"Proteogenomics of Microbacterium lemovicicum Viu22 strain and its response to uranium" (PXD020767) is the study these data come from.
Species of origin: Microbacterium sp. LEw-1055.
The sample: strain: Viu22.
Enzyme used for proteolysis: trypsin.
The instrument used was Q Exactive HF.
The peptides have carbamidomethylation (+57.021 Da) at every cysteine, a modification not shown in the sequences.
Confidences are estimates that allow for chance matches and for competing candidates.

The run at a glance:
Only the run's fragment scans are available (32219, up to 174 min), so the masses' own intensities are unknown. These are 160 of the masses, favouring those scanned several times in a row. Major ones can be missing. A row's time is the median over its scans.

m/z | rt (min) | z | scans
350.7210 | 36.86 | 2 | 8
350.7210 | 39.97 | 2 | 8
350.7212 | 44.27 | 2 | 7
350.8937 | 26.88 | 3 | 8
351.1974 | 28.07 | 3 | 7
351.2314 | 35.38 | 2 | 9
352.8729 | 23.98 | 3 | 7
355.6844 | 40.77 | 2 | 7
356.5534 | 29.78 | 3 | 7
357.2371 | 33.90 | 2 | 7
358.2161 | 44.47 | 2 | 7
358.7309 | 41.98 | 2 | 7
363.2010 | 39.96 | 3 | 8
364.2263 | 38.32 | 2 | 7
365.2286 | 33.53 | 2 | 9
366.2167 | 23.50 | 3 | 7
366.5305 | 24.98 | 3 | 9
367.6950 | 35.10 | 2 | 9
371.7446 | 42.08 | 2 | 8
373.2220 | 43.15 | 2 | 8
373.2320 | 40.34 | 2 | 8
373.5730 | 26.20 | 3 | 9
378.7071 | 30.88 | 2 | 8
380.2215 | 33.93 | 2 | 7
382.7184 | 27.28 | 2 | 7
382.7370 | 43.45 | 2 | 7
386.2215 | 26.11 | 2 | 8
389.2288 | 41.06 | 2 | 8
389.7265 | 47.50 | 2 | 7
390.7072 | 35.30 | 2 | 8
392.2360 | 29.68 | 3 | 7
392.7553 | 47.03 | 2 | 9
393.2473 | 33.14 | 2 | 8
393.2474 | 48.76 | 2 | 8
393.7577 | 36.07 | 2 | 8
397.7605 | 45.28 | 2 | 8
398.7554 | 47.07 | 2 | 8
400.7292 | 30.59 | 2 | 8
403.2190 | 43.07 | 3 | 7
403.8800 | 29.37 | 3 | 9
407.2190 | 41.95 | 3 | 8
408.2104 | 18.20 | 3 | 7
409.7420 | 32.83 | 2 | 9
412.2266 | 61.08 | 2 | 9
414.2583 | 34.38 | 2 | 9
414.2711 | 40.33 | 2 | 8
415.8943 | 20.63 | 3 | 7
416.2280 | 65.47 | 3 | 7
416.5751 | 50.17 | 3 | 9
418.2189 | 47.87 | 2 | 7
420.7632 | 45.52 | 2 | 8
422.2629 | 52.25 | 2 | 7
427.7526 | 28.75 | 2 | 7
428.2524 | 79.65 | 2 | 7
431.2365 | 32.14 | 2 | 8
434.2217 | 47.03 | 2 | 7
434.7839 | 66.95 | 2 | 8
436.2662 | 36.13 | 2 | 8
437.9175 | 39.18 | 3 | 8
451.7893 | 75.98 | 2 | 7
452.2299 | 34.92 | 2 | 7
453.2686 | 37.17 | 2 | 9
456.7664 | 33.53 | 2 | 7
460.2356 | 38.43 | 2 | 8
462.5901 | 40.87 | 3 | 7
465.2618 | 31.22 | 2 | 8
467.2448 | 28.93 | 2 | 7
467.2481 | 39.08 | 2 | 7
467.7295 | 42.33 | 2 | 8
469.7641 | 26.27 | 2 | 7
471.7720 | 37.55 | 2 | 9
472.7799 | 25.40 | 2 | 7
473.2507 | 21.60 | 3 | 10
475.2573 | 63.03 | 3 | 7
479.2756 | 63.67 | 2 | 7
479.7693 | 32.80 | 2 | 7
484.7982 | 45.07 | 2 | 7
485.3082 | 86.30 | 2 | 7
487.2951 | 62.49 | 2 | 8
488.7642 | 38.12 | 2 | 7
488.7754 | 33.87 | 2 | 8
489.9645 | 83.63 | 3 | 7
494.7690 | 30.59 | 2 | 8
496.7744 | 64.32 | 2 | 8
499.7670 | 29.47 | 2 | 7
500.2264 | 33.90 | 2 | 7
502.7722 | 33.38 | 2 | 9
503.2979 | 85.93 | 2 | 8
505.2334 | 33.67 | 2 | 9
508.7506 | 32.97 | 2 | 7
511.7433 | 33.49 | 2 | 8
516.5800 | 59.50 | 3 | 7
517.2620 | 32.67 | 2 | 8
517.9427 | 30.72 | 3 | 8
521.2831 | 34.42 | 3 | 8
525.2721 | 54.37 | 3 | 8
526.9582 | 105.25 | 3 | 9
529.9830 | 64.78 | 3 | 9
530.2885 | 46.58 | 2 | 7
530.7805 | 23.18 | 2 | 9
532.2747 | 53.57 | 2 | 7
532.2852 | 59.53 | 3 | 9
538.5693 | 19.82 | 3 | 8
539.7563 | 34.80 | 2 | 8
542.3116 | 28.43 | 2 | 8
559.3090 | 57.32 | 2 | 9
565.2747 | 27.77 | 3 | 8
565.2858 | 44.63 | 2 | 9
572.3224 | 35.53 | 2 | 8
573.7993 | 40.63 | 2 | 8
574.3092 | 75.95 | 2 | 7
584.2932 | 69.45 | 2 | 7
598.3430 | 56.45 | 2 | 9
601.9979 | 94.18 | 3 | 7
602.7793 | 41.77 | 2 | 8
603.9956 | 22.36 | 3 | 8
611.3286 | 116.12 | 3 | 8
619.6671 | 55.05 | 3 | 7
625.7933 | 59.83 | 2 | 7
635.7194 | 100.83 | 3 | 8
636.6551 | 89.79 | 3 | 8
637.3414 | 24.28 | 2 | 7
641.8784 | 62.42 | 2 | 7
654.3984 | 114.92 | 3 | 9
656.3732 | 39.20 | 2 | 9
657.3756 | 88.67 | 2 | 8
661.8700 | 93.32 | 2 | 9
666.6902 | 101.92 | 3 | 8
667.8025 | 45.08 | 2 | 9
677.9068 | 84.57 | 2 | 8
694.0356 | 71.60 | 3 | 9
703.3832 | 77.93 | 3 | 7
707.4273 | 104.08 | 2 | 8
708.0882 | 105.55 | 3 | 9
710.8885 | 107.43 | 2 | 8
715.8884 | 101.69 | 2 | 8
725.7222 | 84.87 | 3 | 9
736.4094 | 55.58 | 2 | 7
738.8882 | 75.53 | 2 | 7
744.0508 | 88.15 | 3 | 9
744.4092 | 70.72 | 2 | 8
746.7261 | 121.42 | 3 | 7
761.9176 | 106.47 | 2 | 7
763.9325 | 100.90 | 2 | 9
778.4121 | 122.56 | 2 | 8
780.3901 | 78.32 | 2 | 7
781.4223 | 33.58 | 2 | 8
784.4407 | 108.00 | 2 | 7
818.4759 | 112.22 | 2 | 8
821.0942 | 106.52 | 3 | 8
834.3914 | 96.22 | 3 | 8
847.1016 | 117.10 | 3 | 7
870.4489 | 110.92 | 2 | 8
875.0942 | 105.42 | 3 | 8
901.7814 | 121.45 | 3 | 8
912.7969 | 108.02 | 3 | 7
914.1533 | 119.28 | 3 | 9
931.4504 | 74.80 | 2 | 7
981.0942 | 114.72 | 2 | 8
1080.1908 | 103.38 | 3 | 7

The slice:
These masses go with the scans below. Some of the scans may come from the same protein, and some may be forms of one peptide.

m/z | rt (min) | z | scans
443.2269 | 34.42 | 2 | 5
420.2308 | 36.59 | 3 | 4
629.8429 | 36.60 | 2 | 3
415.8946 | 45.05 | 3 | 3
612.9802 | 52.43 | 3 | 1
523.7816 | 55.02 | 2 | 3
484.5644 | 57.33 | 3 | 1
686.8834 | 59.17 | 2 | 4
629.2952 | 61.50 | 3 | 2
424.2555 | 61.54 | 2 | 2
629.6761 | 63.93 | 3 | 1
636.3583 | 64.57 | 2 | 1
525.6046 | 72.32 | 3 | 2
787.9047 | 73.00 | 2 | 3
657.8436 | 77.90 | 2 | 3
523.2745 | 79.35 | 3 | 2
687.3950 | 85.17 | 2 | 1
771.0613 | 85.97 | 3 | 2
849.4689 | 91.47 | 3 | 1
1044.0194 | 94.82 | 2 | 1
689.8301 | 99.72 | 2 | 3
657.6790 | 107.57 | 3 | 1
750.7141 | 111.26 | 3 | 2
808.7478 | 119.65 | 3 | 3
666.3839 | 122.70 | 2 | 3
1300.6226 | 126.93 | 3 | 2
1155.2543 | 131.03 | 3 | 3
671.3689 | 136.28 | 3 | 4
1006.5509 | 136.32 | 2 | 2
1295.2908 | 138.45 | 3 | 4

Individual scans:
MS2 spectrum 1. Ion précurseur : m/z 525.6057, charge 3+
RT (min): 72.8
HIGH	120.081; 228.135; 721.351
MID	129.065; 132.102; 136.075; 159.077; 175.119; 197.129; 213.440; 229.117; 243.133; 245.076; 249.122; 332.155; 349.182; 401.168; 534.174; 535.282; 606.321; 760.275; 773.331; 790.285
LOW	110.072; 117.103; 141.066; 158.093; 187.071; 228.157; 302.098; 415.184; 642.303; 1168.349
Possible identities:
  VQIADDVIDASVSSR (99%)
Assignments: y1 at 175.119, y3 at 349.182, y5 at 535.282, y6 at 606.321, y7 at 721.351, b2 at 228.135, b6 at 642.303, y1-NH3 at 158.093, y3-NH3 at 332.155, internal ADD at 302.098, internal ADDV at 401.168, internal IADD at 415.184

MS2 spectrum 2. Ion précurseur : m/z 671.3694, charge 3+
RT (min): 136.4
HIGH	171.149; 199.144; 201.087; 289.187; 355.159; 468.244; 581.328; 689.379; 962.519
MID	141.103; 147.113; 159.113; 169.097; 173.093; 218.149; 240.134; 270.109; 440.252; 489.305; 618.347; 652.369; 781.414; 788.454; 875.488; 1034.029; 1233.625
Possible identities:
  VVPAADLLAEASSVAESIAAK (99%)
Assignments: y1 at 147.113, y2 at 218.149, y3 at 289.187, y5 at 489.305, y6 at 618.347, y7 at 689.379, y8 at 788.454, y9 at 875.488, y10 at 962.519, y13 at 1233.625, b2 at 199.144, a2 at 171.149, internal PA-CO at 141.103, internal PA at 169.097, internal AE-CO at 173.093, internal AE at 201.087, internal PAA at 240.134, internal PAAD at 355.159, internal PAADL at 468.244, internal PAADLL at 581.328

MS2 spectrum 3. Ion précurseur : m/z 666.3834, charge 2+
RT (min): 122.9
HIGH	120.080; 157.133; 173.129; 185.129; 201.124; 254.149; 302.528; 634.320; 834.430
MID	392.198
Possible identities:
  ALSLLTVLENMK (90%)
Assignments: y3 at 392.198, y5 at 634.320, y7 at 834.430, b2 at 185.129, b3-H2O at 254.149, a2 at 157.133, internal LS-CO at 173.129, internal LS at 201.124

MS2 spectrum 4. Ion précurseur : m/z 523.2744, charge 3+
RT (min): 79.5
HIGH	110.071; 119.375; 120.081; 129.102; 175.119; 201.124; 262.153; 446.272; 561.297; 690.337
Possible identities:
  GIHIDTGALEDLASR (90%)
Assignments: y1 at 175.119, y2 at 262.153, y4 at 446.272, y5 at 561.297, y6 at 690.337, imm H at 110.071

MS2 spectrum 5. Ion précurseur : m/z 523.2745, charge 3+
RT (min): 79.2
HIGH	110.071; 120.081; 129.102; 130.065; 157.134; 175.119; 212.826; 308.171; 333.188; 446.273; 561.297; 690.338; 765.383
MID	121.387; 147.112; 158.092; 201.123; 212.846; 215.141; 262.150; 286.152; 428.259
The same precursor as scan 4 and at about the same time. Shared peaks include that scan's y1, y2, y4, y5 and y6.
Possible identities:
  GIHIDTGALEDLASR (99%)
Assignments: y1 at 175.119, y2 at 262.150, y3 at 333.188, y4 at 446.273, y5 at 561.297, y6 at 690.338, b3 at 308.171, b8 at 765.383, y1-NH3 at 158.092, y4-H2O at 428.259, imm H at 110.071

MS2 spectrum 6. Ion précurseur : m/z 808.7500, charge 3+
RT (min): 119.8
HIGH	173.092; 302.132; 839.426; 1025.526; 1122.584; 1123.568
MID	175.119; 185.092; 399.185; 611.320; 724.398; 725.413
Possible identities:
  TAEFPVLTGTDGIPSVDISTFTR (90%)
Assignments: y1 at 175.119, y5 at 611.320, y6 at 724.398, y7 at 839.426, y9 at 1025.526, y10 at 1122.584, b2 at 173.092, b3 at 302.132, internal PS at 185.092, internal PSVD at 399.185

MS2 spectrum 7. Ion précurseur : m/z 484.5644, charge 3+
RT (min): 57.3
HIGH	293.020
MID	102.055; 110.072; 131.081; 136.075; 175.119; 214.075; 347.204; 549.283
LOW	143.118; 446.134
Possible identities:
  SASGGTVEDVMAATR (60%)
Assignments: y1 at 175.119, y3 at 347.204, y5 at 549.283, a2 at 131.081, imm E at 102.055

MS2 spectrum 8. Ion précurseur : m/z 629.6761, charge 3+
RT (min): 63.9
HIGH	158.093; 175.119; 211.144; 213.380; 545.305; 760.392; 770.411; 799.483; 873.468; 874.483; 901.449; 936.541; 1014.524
Possible identities:
  LRDVTANMLISQPSVSR (90%)
Assignments: y1 at 175.119, y5 at 545.305, y7 at 760.392, y8 at 873.468, b7 at 770.411, b8 at 901.449, b9 at 1014.524, y1-NH3 at 158.093

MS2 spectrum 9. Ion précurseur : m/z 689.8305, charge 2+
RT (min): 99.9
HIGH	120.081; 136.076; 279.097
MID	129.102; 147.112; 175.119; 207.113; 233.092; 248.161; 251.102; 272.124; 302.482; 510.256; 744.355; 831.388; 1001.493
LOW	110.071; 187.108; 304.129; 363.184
Possible identities:
  YDVGLSSFFDTK (99%)
Assignments: y1 at 147.112, y2 at 248.161, y3 at 363.184, y4 at 510.256, y6 at 744.355, y7 at 831.388, y9 at 1001.493, b2 at 279.097, y1-H2O at 129.102, a2 at 251.102, internal DVG at 272.124, imm F at 120.081, imm Y at 136.076

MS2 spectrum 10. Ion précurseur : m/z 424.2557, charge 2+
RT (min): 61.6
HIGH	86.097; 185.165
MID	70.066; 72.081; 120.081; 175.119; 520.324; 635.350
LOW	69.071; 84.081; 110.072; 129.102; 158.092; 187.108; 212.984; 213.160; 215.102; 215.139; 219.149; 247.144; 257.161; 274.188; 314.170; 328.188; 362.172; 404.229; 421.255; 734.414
Possible identities:
  IVDVFVR (99%)
Assignments: y1 at 175.119, y2 at 274.188, y3 at 421.255, y4 at 520.324, y5 at 635.350, y6 at 734.414, b2 at 213.160, b3 at 328.188, y1-NH3 at 158.092, y2-NH3 at 257.161, y3-NH3 at 404.229, a2 at 185.165, internal VD-CO at 187.108, internal VD at 215.102, internal VF-CO at 219.149, internal VF at 247.144, internal VDV at 314.170, internal DVF at 362.172, imm V at 72.081, imm L/I at 86.097, imm F at 120.081

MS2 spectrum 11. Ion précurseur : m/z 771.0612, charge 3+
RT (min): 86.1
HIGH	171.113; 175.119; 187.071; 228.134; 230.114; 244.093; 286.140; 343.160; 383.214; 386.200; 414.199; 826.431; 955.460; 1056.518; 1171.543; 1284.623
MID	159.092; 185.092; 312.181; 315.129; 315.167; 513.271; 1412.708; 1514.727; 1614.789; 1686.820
Possible identities:
  VADAGVIATTQLDTEGSWLAHR (99%)
Assignments: y1 at 175.119, y2 at 312.181, y3 at 383.214, y7 at 826.431, y8 at 955.460, y9 at 1056.518, y10 at 1171.543, y11 at 1284.623, y12 at 1412.708, y14 at 1614.789, b2 at 171.113, b3 at 286.140, b5 at 414.199, b6 at 513.271, internal AD at 187.071, internal AGV at 228.134, internal TQ at 230.114, internal DAG at 244.093, internal ADAG at 315.129, internal DAGV at 343.160, imm W at 159.092

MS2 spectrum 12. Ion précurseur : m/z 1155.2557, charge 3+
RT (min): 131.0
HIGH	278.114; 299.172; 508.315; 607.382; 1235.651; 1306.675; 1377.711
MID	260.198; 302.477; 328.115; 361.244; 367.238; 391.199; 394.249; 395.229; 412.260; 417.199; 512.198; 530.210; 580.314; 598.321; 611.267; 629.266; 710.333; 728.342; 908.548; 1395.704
Possible identities:
  QVAIADENGPSSLLYNLDSVAAPDDTTVVFTLK (90%)
Assignments: y2 at 260.198, y3 at 361.244, y4 at 508.315, y5 at 607.382, y8 at 908.548, y11 at 1235.651, y12 at 1306.675, y13 at 1377.711, b3 at 299.172, b4 at 412.260, b6 at 598.321, b14 at 1395.704, b4-H2O at 394.249, b4-NH3 at 395.229, b6-H2O at 580.314, b7-NH3 at 710.333, internal YN at 278.114, internal PDD at 328.115, internal LYN at 391.199, internal DTTV at 417.199, internal PDDTT at 530.210

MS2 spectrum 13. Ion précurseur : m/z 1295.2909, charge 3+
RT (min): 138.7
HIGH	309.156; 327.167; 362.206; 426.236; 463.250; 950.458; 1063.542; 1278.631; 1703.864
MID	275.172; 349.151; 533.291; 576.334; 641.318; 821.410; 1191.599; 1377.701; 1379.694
Possible identities:
  SQLEDLGYQVDLQYANDDIPTQVSQIENMITSGAK (90%)
Assignments: y3 at 275.172, y4 at 362.206, y5 at 463.250, y6 at 576.334, y8 at 821.410, y9 at 950.458, y10 at 1063.542, y11 at 1191.599, y12 at 1278.631, y13 at 1377.701, y16 at 1703.864, internal PTQ-H2O at 309.156, internal PTQ at 327.167, internal GYQ at 349.151, internal PTQV at 426.236

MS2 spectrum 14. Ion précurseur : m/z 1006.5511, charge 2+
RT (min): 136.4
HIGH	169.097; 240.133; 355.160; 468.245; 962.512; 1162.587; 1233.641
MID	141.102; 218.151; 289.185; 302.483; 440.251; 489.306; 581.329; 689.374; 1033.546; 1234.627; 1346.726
The same neutral mass as scan 2, in a different charge state and at about the same time. Recurring here: scan 2's y2, y3, y5, y7, y10 and y13.
Possible identities:
  VVPAADLLAEASSVAESIAAK (90%)
Assignments: y2 at 218.151, y3 at 289.185, y5 at 489.306, y7 at 689.374, y10 at 962.512, y11 at 1033.546, y12 at 1162.587, y13 at 1233.641, y14 at 1346.726, internal PAA at 240.133, internal PAAD at 355.160, internal PAADL at 468.245, internal PAADLL at 581.329

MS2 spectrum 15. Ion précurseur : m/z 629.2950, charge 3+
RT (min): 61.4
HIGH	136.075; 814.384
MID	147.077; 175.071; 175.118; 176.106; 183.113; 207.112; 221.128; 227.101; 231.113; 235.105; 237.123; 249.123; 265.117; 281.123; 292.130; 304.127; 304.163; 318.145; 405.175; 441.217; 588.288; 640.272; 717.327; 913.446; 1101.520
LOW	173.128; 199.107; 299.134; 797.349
Possible identities:
  SSFTYAGASTVPEFHER (99%)
Assignments: y1 at 175.118, y2 at 304.163, y3 at 441.217, y4 at 588.288, y5 at 717.327, y6 at 814.384, y7 at 913.446, y9 at 1101.520, b2 at 175.071, y6-NH3 at 797.349, b3-H2O at 304.127, b4-H2O at 405.175, a2 at 147.077, internal PE-CO at 199.107, internal SF-CO at 207.112, internal FT-CO at 221.128, internal PE at 227.101, internal FT-H2O at 231.113, internal SF at 235.105, internal TY-CO at 237.123, internal FT at 249.123, internal TY at 265.117, internal YAG at 292.130, internal PEFHE at 640.272, imm Y at 136.075

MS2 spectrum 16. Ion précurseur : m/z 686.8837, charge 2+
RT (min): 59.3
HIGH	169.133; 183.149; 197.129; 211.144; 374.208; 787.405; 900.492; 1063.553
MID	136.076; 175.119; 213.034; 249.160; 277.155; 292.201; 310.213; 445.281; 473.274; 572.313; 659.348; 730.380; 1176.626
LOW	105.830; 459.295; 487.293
Possible identities:
  VPIYIGASGPAATR (99%)
Source protein: F420-dependent glucose-6-phosphate dehydrogenase (fgd, A0A4Y3QQY1, Microbacterium testaceum)
Assignments: y1 at 175.119, y6 at 572.313, y7 at 659.348, y8 at 730.380, y9 at 787.405, y10 at 900.492, y11 at 1063.553, y12 at 1176.626, b2 at 197.129, b3 at 310.213, b4 at 473.274, b3-H2O at 292.201, a2 at 169.133, a4 at 445.281, internal PI-CO at 183.149, internal PI at 211.144, internal IY-CO at 249.160, internal IY at 277.155, internal PIY at 374.208, internal PIYI at 487.293, imm Y at 136.076

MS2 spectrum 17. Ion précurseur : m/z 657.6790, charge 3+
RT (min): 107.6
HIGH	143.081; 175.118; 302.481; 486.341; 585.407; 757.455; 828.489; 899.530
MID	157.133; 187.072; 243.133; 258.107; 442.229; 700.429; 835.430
Possible identities:
  AAMDALEAGELAAGDVVVIR (90%)
Assignments: y1 at 175.118, y4 at 486.341, y5 at 585.407, y6 at 700.429, y7 at 757.455, y8 at 828.489, y9 at 899.530, b2 at 143.081, internal DA at 187.072, internal LE at 243.133, internal EAG at 258.107

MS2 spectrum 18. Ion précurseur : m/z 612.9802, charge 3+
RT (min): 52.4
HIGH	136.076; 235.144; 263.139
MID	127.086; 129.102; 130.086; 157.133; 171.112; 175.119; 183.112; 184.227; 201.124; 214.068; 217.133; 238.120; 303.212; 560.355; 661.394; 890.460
Possible identities:
  VYFPTGPGGANDTGLSRK (90%)
Source protein: Aldo/keto reductase (RSA3_14890, A0A147F4A0, Microbacterium testaceum)
Assignments: y2 at 303.212, y5 at 560.355, y6 at 661.394, y8 at 890.460, b2 at 263.139, y1-H2O at 129.102, y1-NH3 at 130.086, a2 at 235.144, internal GL at 171.112, internal LS-H2O at 183.112, internal LS at 201.124, imm Y at 136.076

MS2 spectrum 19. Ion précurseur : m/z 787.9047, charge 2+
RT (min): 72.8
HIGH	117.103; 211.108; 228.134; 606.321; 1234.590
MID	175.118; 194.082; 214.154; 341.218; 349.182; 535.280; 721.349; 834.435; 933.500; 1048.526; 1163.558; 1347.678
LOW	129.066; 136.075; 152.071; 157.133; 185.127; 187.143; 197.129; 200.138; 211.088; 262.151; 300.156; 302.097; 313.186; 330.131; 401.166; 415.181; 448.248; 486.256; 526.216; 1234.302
Same neutral mass as scan 1, in a different charge state and at about the same time. Recurring here: that scan's b2, y1, y3, y5, y6 and y7.
Possible identities:
  VQIADDVIDASVSSR (99%)
Assignments: y1 at 175.118, y2 at 262.151, y3 at 349.182, y4 at 448.248, y5 at 535.280, y6 at 606.321, y7 at 721.349, y8 at 834.435, y9 at 933.500, y10 at 1048.526, y11 at 1163.558, y12 at 1234.590, y13 at 1347.678, b2 at 228.134, b3 at 341.218, b2-NH3 at 211.108, a2 at 200.138, internal IA-CO at 157.133, internal IA at 185.127, internal IAD at 300.156, internal ADD at 302.097, internal QIA at 313.186, internal DDV at 330.131, internal ADDV at 401.166, internal IADD at 415.181

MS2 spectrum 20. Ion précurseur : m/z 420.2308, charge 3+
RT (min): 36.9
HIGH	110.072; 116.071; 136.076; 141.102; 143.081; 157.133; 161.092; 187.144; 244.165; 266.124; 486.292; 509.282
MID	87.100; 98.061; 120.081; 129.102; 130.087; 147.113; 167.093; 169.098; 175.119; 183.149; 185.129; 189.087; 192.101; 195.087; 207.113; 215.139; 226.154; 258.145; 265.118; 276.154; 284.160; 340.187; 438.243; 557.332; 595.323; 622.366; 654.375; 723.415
Possible identities:
  STLAYTIAGHPK (99%)
Source protein: ABC transporter ATP-binding protein (MTE01_29520, A0A4Y3QQK3, Microbacterium testaceum)
Assignments: y1 at 147.113, y2 at 244.165, y4 at 438.243, y5 at 509.282, y6 at 622.366, y7 at 723.415, b2 at 189.087, y1-H2O at 129.102, y1-NH3 at 130.087, y2-H2O at 226.154, b3-H2O at 284.160, a2 at 161.092, internal AGH at 266.124, imm H at 110.072, imm Y at 136.076

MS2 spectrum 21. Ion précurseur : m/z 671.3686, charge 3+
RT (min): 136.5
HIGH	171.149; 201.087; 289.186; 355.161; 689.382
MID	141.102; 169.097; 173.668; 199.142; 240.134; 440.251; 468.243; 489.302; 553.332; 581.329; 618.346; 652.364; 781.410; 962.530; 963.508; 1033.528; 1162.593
The same precursor as scan 2 and at about the same time. The peaks in common include that scan's b2, y3, y5, y6 and y7.
Possible identities:
  VVPAADLLAEASSVAESIAAK (90%)
Assignments: y3 at 289.186, y5 at 489.302, y6 at 618.346, y7 at 689.382, y12 at 1162.593, b2 at 199.142, a2 at 171.149, internal PA-CO at 141.102, internal PA at 169.097, internal AE at 201.087, internal PAA at 240.134, internal PAAD at 355.161, internal PAADL at 468.243, internal PAADLL at 581.329

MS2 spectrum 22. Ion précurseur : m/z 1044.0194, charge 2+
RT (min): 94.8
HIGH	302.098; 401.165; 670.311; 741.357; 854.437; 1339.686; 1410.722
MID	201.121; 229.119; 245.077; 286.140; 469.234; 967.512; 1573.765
Possible identities:
  VGEDLYAGTDVILATGSYSR (90%)
Assignments: y6 at 670.311, y7 at 741.357, y8 at 854.437, y9 at 967.512, y13 at 1339.686, y14 at 1410.722, y15 at 1573.765, b3 at 286.140, b4 at 401.165, internal DL-CO at 201.121, internal DL at 229.119, internal ED at 245.077, internal GED at 302.098

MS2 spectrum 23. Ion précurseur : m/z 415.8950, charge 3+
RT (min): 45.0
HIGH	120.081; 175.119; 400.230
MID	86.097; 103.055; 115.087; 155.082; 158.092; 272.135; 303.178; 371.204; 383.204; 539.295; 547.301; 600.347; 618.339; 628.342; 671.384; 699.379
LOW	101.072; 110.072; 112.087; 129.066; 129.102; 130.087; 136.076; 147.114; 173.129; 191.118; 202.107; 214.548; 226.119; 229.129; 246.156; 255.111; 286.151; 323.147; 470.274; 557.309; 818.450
Possible identities:
  RDVVSAAFPGAR (99%)
Assignments: y1 at 175.119, y2 at 246.156, y3 at 303.178, y4 at 400.230, y5 at 547.301, y6 at 618.339, b2 at 272.135, b3 at 371.204, b4 at 470.274, b5 at 557.309, b6 at 628.342, b7 at 699.379, y1-NH3 at 158.092, y2-NH3 at 229.129, y3-NH3 at 286.151, y4-NH3 at 383.204, b2-NH3 at 255.111, b5-H2O at 539.295, a6 at 600.347, a7 at 671.384, internal GA-CO at 101.072, internal GA at 129.066, internal PG at 155.082, internal PGA at 226.119, imm R-NH3 at 112.087, imm F at 120.081

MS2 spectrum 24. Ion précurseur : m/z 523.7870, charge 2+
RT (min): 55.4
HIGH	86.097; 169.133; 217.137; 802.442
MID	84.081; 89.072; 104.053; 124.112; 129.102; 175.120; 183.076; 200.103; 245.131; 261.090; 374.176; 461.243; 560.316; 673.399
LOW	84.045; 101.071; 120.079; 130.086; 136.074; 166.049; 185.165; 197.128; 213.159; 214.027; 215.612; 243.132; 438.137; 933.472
Possible identities:
  LMELVNATR (99%)
Source protein: Leucine--tRNA ligase (leuS, A0A147FBN1, Microbacterium testaceum)
Assignments: y1 at 175.120, y4 at 461.243, y5 at 560.316, y6 at 673.399, y7 at 802.442, y8 at 933.472, b2 at 245.131, b3 at 374.176, a2 at 217.137, internal LV-CO at 185.165, internal LV at 213.159, internal EL at 243.132, internal ME at 261.090, imm E-H2O at 84.045, imm L/I at 86.097, imm M at 104.053

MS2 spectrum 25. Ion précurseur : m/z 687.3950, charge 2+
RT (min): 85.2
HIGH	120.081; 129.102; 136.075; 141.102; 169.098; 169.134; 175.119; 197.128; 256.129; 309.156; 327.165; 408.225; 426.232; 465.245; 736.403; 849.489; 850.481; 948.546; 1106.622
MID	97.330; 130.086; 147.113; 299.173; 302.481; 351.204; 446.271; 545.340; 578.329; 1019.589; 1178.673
Possible identities:
  VPASAVLGTLGGGFK (99%)
Assignments: y1 at 147.113, y3 at 351.204, y4 at 408.225, y5 at 465.245, y6 at 578.329, y8 at 736.403, y9 at 849.489, y10 at 948.546, y11 at 1019.589, y12 at 1106.622, b2 at 197.128, b5 at 426.232, y1-H2O at 129.102, y1-NH3 at 130.086, a2 at 169.134, internal PA-CO at 141.102, internal PA at 169.098, internal PAS at 256.129, internal PASA at 327.165, imm F at 120.081

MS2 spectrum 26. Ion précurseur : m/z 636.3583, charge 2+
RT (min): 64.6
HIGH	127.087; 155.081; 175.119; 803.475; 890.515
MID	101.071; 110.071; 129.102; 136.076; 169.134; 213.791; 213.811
Possible identities:
  GPVQSPTFVIAR (90%)
Source protein: tRNA threonylcarbamoyladenosine biosynthesis protein TsaE (MTE01_00980, A0A4Y3QHK5, Microbacterium testaceum)
Assignments: y1 at 175.119, y7 at 803.475, y8 at 890.515, b2 at 155.081, a2 at 127.087, imm Q at 101.071

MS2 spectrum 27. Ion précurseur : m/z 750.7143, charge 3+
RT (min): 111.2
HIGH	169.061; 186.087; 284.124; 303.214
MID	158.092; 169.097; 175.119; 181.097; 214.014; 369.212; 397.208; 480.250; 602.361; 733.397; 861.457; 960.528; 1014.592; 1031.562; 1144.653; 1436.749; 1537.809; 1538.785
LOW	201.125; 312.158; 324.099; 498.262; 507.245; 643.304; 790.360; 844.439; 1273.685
Possible identities:
  GQMPADITYEIAVQMLADKR (99%)
Assignments: y1 at 175.119, y2 at 303.214, y5 at 602.361, y6 at 733.397, y7 at 861.457, y8 at 960.528, y9 at 1031.562, y10 at 1144.653, y11 at 1273.685, y12 at 1436.749, y13 at 1537.809, b2 at 186.087, y7-NH3 at 844.439, b2-NH3 at 169.061, a2 at 158.092, internal PA at 169.097, internal PAD at 284.124, internal PADI at 397.208, internal ITYE at 507.245

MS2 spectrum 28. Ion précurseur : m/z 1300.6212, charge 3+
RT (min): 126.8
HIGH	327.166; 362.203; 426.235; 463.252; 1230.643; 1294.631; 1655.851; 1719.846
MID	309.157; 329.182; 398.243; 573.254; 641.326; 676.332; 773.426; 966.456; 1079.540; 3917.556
Compared with scan 13, the neutral mass is about 15.99 Da heavier. Recurring here: scan 13's y4 and y5. Moved by the same mass: scan 13's y9 to 966.456, y10 to 1079.540, y12 to 1294.631, y16 to 1719.846.
Possible identities:
  SQLEDLGYQVDLQYANDDIPTQVSQIENM[+15.9949]ITSGAK (60%)
Assignments: y4 at 362.203, y5 at 463.252, y9 at 966.456, y10 at 1079.540, y12 at 1294.631, y16 at 1719.846, b3 at 329.182, b5 at 573.254, y16-CH4SO at 1655.851, internal PTQ-H2O at 309.157, internal PTQ at 327.166, internal PTQV at 426.235, internal PTQVSQ at 641.326

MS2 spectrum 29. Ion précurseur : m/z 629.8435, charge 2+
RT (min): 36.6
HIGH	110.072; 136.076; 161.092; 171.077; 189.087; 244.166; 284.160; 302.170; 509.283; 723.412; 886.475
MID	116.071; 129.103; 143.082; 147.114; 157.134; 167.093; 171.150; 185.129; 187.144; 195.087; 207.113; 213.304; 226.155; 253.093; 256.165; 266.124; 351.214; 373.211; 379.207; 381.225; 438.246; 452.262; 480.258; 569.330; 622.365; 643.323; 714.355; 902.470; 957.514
Same neutral mass as scan 20, in a different charge state and at about the same time. Shared peaks include that scan's b2, y1, y2, y4, y5, y6 and y7.
Possible identities:
  STLAYTIAGHPK (99%)
Source protein: ABC transporter ATP-binding protein (MTE01_29520, A0A4Y3QQK3, Microbacterium testaceum)
Assignments: y1 at 147.114, y2 at 244.166, y3 at 381.225, y4 at 438.246, y5 at 509.283, y6 at 622.365, y7 at 723.412, y8 at 886.475, y9 at 957.514, b2 at 189.087, b3 at 302.170, b4 at 373.211, y1-H2O at 129.103, y2-H2O at 226.155, b2-H2O at 171.077, b3-H2O at 284.160, a2 at 161.092, internal LA-CO at 157.134, internal GH-CO at 167.093, internal LA at 185.129, internal GH at 195.087, internal AGH at 266.124, internal IAGH at 379.207, imm H at 110.072, imm Y at 136.076

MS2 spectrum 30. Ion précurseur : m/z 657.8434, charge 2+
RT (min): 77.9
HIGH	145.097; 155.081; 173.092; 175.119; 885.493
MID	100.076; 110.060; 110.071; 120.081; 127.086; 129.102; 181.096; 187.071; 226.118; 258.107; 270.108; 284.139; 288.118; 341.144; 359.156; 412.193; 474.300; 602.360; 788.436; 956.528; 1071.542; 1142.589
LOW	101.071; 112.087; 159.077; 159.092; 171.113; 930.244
Possible identities:
  ATADAPWQSVLR (99%)
Assignments: y1 at 175.119, y4 at 474.300, y5 at 602.360, y6 at 788.436, y7 at 885.493, y8 at 956.528, y9 at 1071.542, y10 at 1142.589, b2 at 173.092, b4 at 359.156, b2-H2O at 155.081, b3-H2O at 226.118, b4-H2O at 341.144, a2 at 145.097, internal AD-CO at 159.077, internal AD at 187.071, internal ADA at 258.107, internal TAD-H2O at 270.108, internal PW at 284.139, internal TAD at 288.118, imm Q at 101.071, imm R-NH3 at 112.087, imm W at 159.092

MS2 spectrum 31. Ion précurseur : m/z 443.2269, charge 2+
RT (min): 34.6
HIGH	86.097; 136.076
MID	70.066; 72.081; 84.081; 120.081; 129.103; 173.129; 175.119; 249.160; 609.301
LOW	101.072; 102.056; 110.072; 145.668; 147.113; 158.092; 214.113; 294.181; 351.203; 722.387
Possible identities:
  YLGNSGFK (99%)
Source protein: Aldo/keto reductase (RSA3_14890, A0A147F4A0, Microbacterium testaceum)
Assignments: y1 at 147.113, y2 at 294.181, y3 at 351.203, y6 at 609.301, y7 at 722.387, y1-H2O at 129.103, a2 at 249.160, imm K-NH3 at 84.081, imm L/I at 86.097, imm F at 120.081, imm Y at 136.076

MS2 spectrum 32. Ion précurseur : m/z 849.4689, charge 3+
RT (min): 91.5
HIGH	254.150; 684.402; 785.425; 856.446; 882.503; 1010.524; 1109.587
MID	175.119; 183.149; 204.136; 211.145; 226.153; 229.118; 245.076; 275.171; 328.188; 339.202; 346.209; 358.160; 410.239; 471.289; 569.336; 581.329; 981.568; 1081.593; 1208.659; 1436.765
Possible identities:
  AREVLSEAPGVVLDEVPTPLQAAGK (99%)
Assignments: y2 at 204.136, y3 at 275.171, y4 at 346.209, y7 at 684.402, y9 at 882.503, y10 at 981.568, b5 at 569.336, b7 at 785.425, b8 at 856.446, b10 at 1010.524, b11 at 1109.587, b12 at 1208.659, b14 at 1436.765, a11 at 1081.593, internal PL-CO at 183.149, internal PL at 211.145, internal EV at 229.118, internal DE at 245.076, internal PGV at 254.150, internal VLD at 328.188, internal PLQ at 339.202, internal LDE at 358.160, internal PLQA at 410.239, internal PGVVLD at 581.329

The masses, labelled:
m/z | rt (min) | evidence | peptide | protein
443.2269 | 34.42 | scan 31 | YLGNSGFK | Aldo/keto reductase (A0A147F4A0)
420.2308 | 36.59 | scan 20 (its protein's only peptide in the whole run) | STLAYTIAGHPK | ABC transporter ATP-binding protein (A0A4Y3QQK3) (rests on one peptide)
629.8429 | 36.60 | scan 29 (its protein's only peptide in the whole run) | STLAYTIAGHPK | ABC transporter ATP-binding protein (A0A4Y3QQK3) (rests on one peptide)
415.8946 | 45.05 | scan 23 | RDVVSAAFPGAR | -
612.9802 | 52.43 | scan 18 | VYFPTGPGGANDTGLSRK | Aldo/keto reductase (A0A147F4A0)
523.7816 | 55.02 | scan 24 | LMELVNATR | leuS
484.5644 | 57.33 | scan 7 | SASGGTVEDVMAATR (uncertain) | -
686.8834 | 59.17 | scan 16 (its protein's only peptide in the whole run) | VPIYIGASGPAATR | fgd (rests on one peptide)
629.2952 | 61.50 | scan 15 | SSFTYAGASTVPEFHER | -
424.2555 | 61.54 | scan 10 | IVDVFVR | -
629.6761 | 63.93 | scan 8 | LRDVTANMLISQPSVSR | -
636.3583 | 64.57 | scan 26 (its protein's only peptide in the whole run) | GPVQSPTFVIAR | tRNA threonylcarbamoyladenosine biosynthesis protein TsaE (A0A4Y3QHK5) (rests on one peptide)
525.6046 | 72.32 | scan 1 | VQIADDVIDASVSSR | -
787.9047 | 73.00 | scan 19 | VQIADDVIDASVSSR | -
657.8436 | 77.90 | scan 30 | ATADAPWQSVLR | -
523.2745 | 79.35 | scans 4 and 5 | GIHIDTGALEDLASR | -
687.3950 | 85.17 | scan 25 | VPASAVLGTLGGGFK | -
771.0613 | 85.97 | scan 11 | VADAGVIATTQLDTEGSWLAHR | -
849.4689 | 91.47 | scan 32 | AREVLSEAPGVVLDEVPTPLQAAGK | -
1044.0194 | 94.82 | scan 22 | VGEDLYAGTDVILATGSYSR | -
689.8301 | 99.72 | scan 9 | YDVGLSSFFDTK | -
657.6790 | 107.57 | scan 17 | AAMDALEAGELAAGDVVVIR | -
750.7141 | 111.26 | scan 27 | GQMPADITYEIAVQMLADKR | -
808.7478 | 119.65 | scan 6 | TAEFPVLTGTDGIPSVDISTFTR | -
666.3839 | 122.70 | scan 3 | ALSLLTVLENMK | -
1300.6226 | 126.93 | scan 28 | SQLEDLGYQVDLQYANDDIPTQVSQIENM[+15.9949]ITSGAK (uncertain) | -
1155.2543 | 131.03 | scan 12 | QVAIADENGPSSLLYNLDSVAAPDDTTVVFTLK | -
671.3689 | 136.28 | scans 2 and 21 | VVPAADLLAEASSVAESIAAK | -
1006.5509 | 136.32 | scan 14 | VVPAADLLAEASSVAESIAAK | -
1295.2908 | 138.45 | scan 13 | SQLEDLGYQVDLQYANDDIPTQVSQIENMITSGAK | -

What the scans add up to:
- Scans 18 and 31: 2 peptides of Aldo/keto reductase (RSA3_14890, A0A147F4A0, Microbacterium testaceum). These scans cover residues 6-13 and 82-99 of its 337 residues.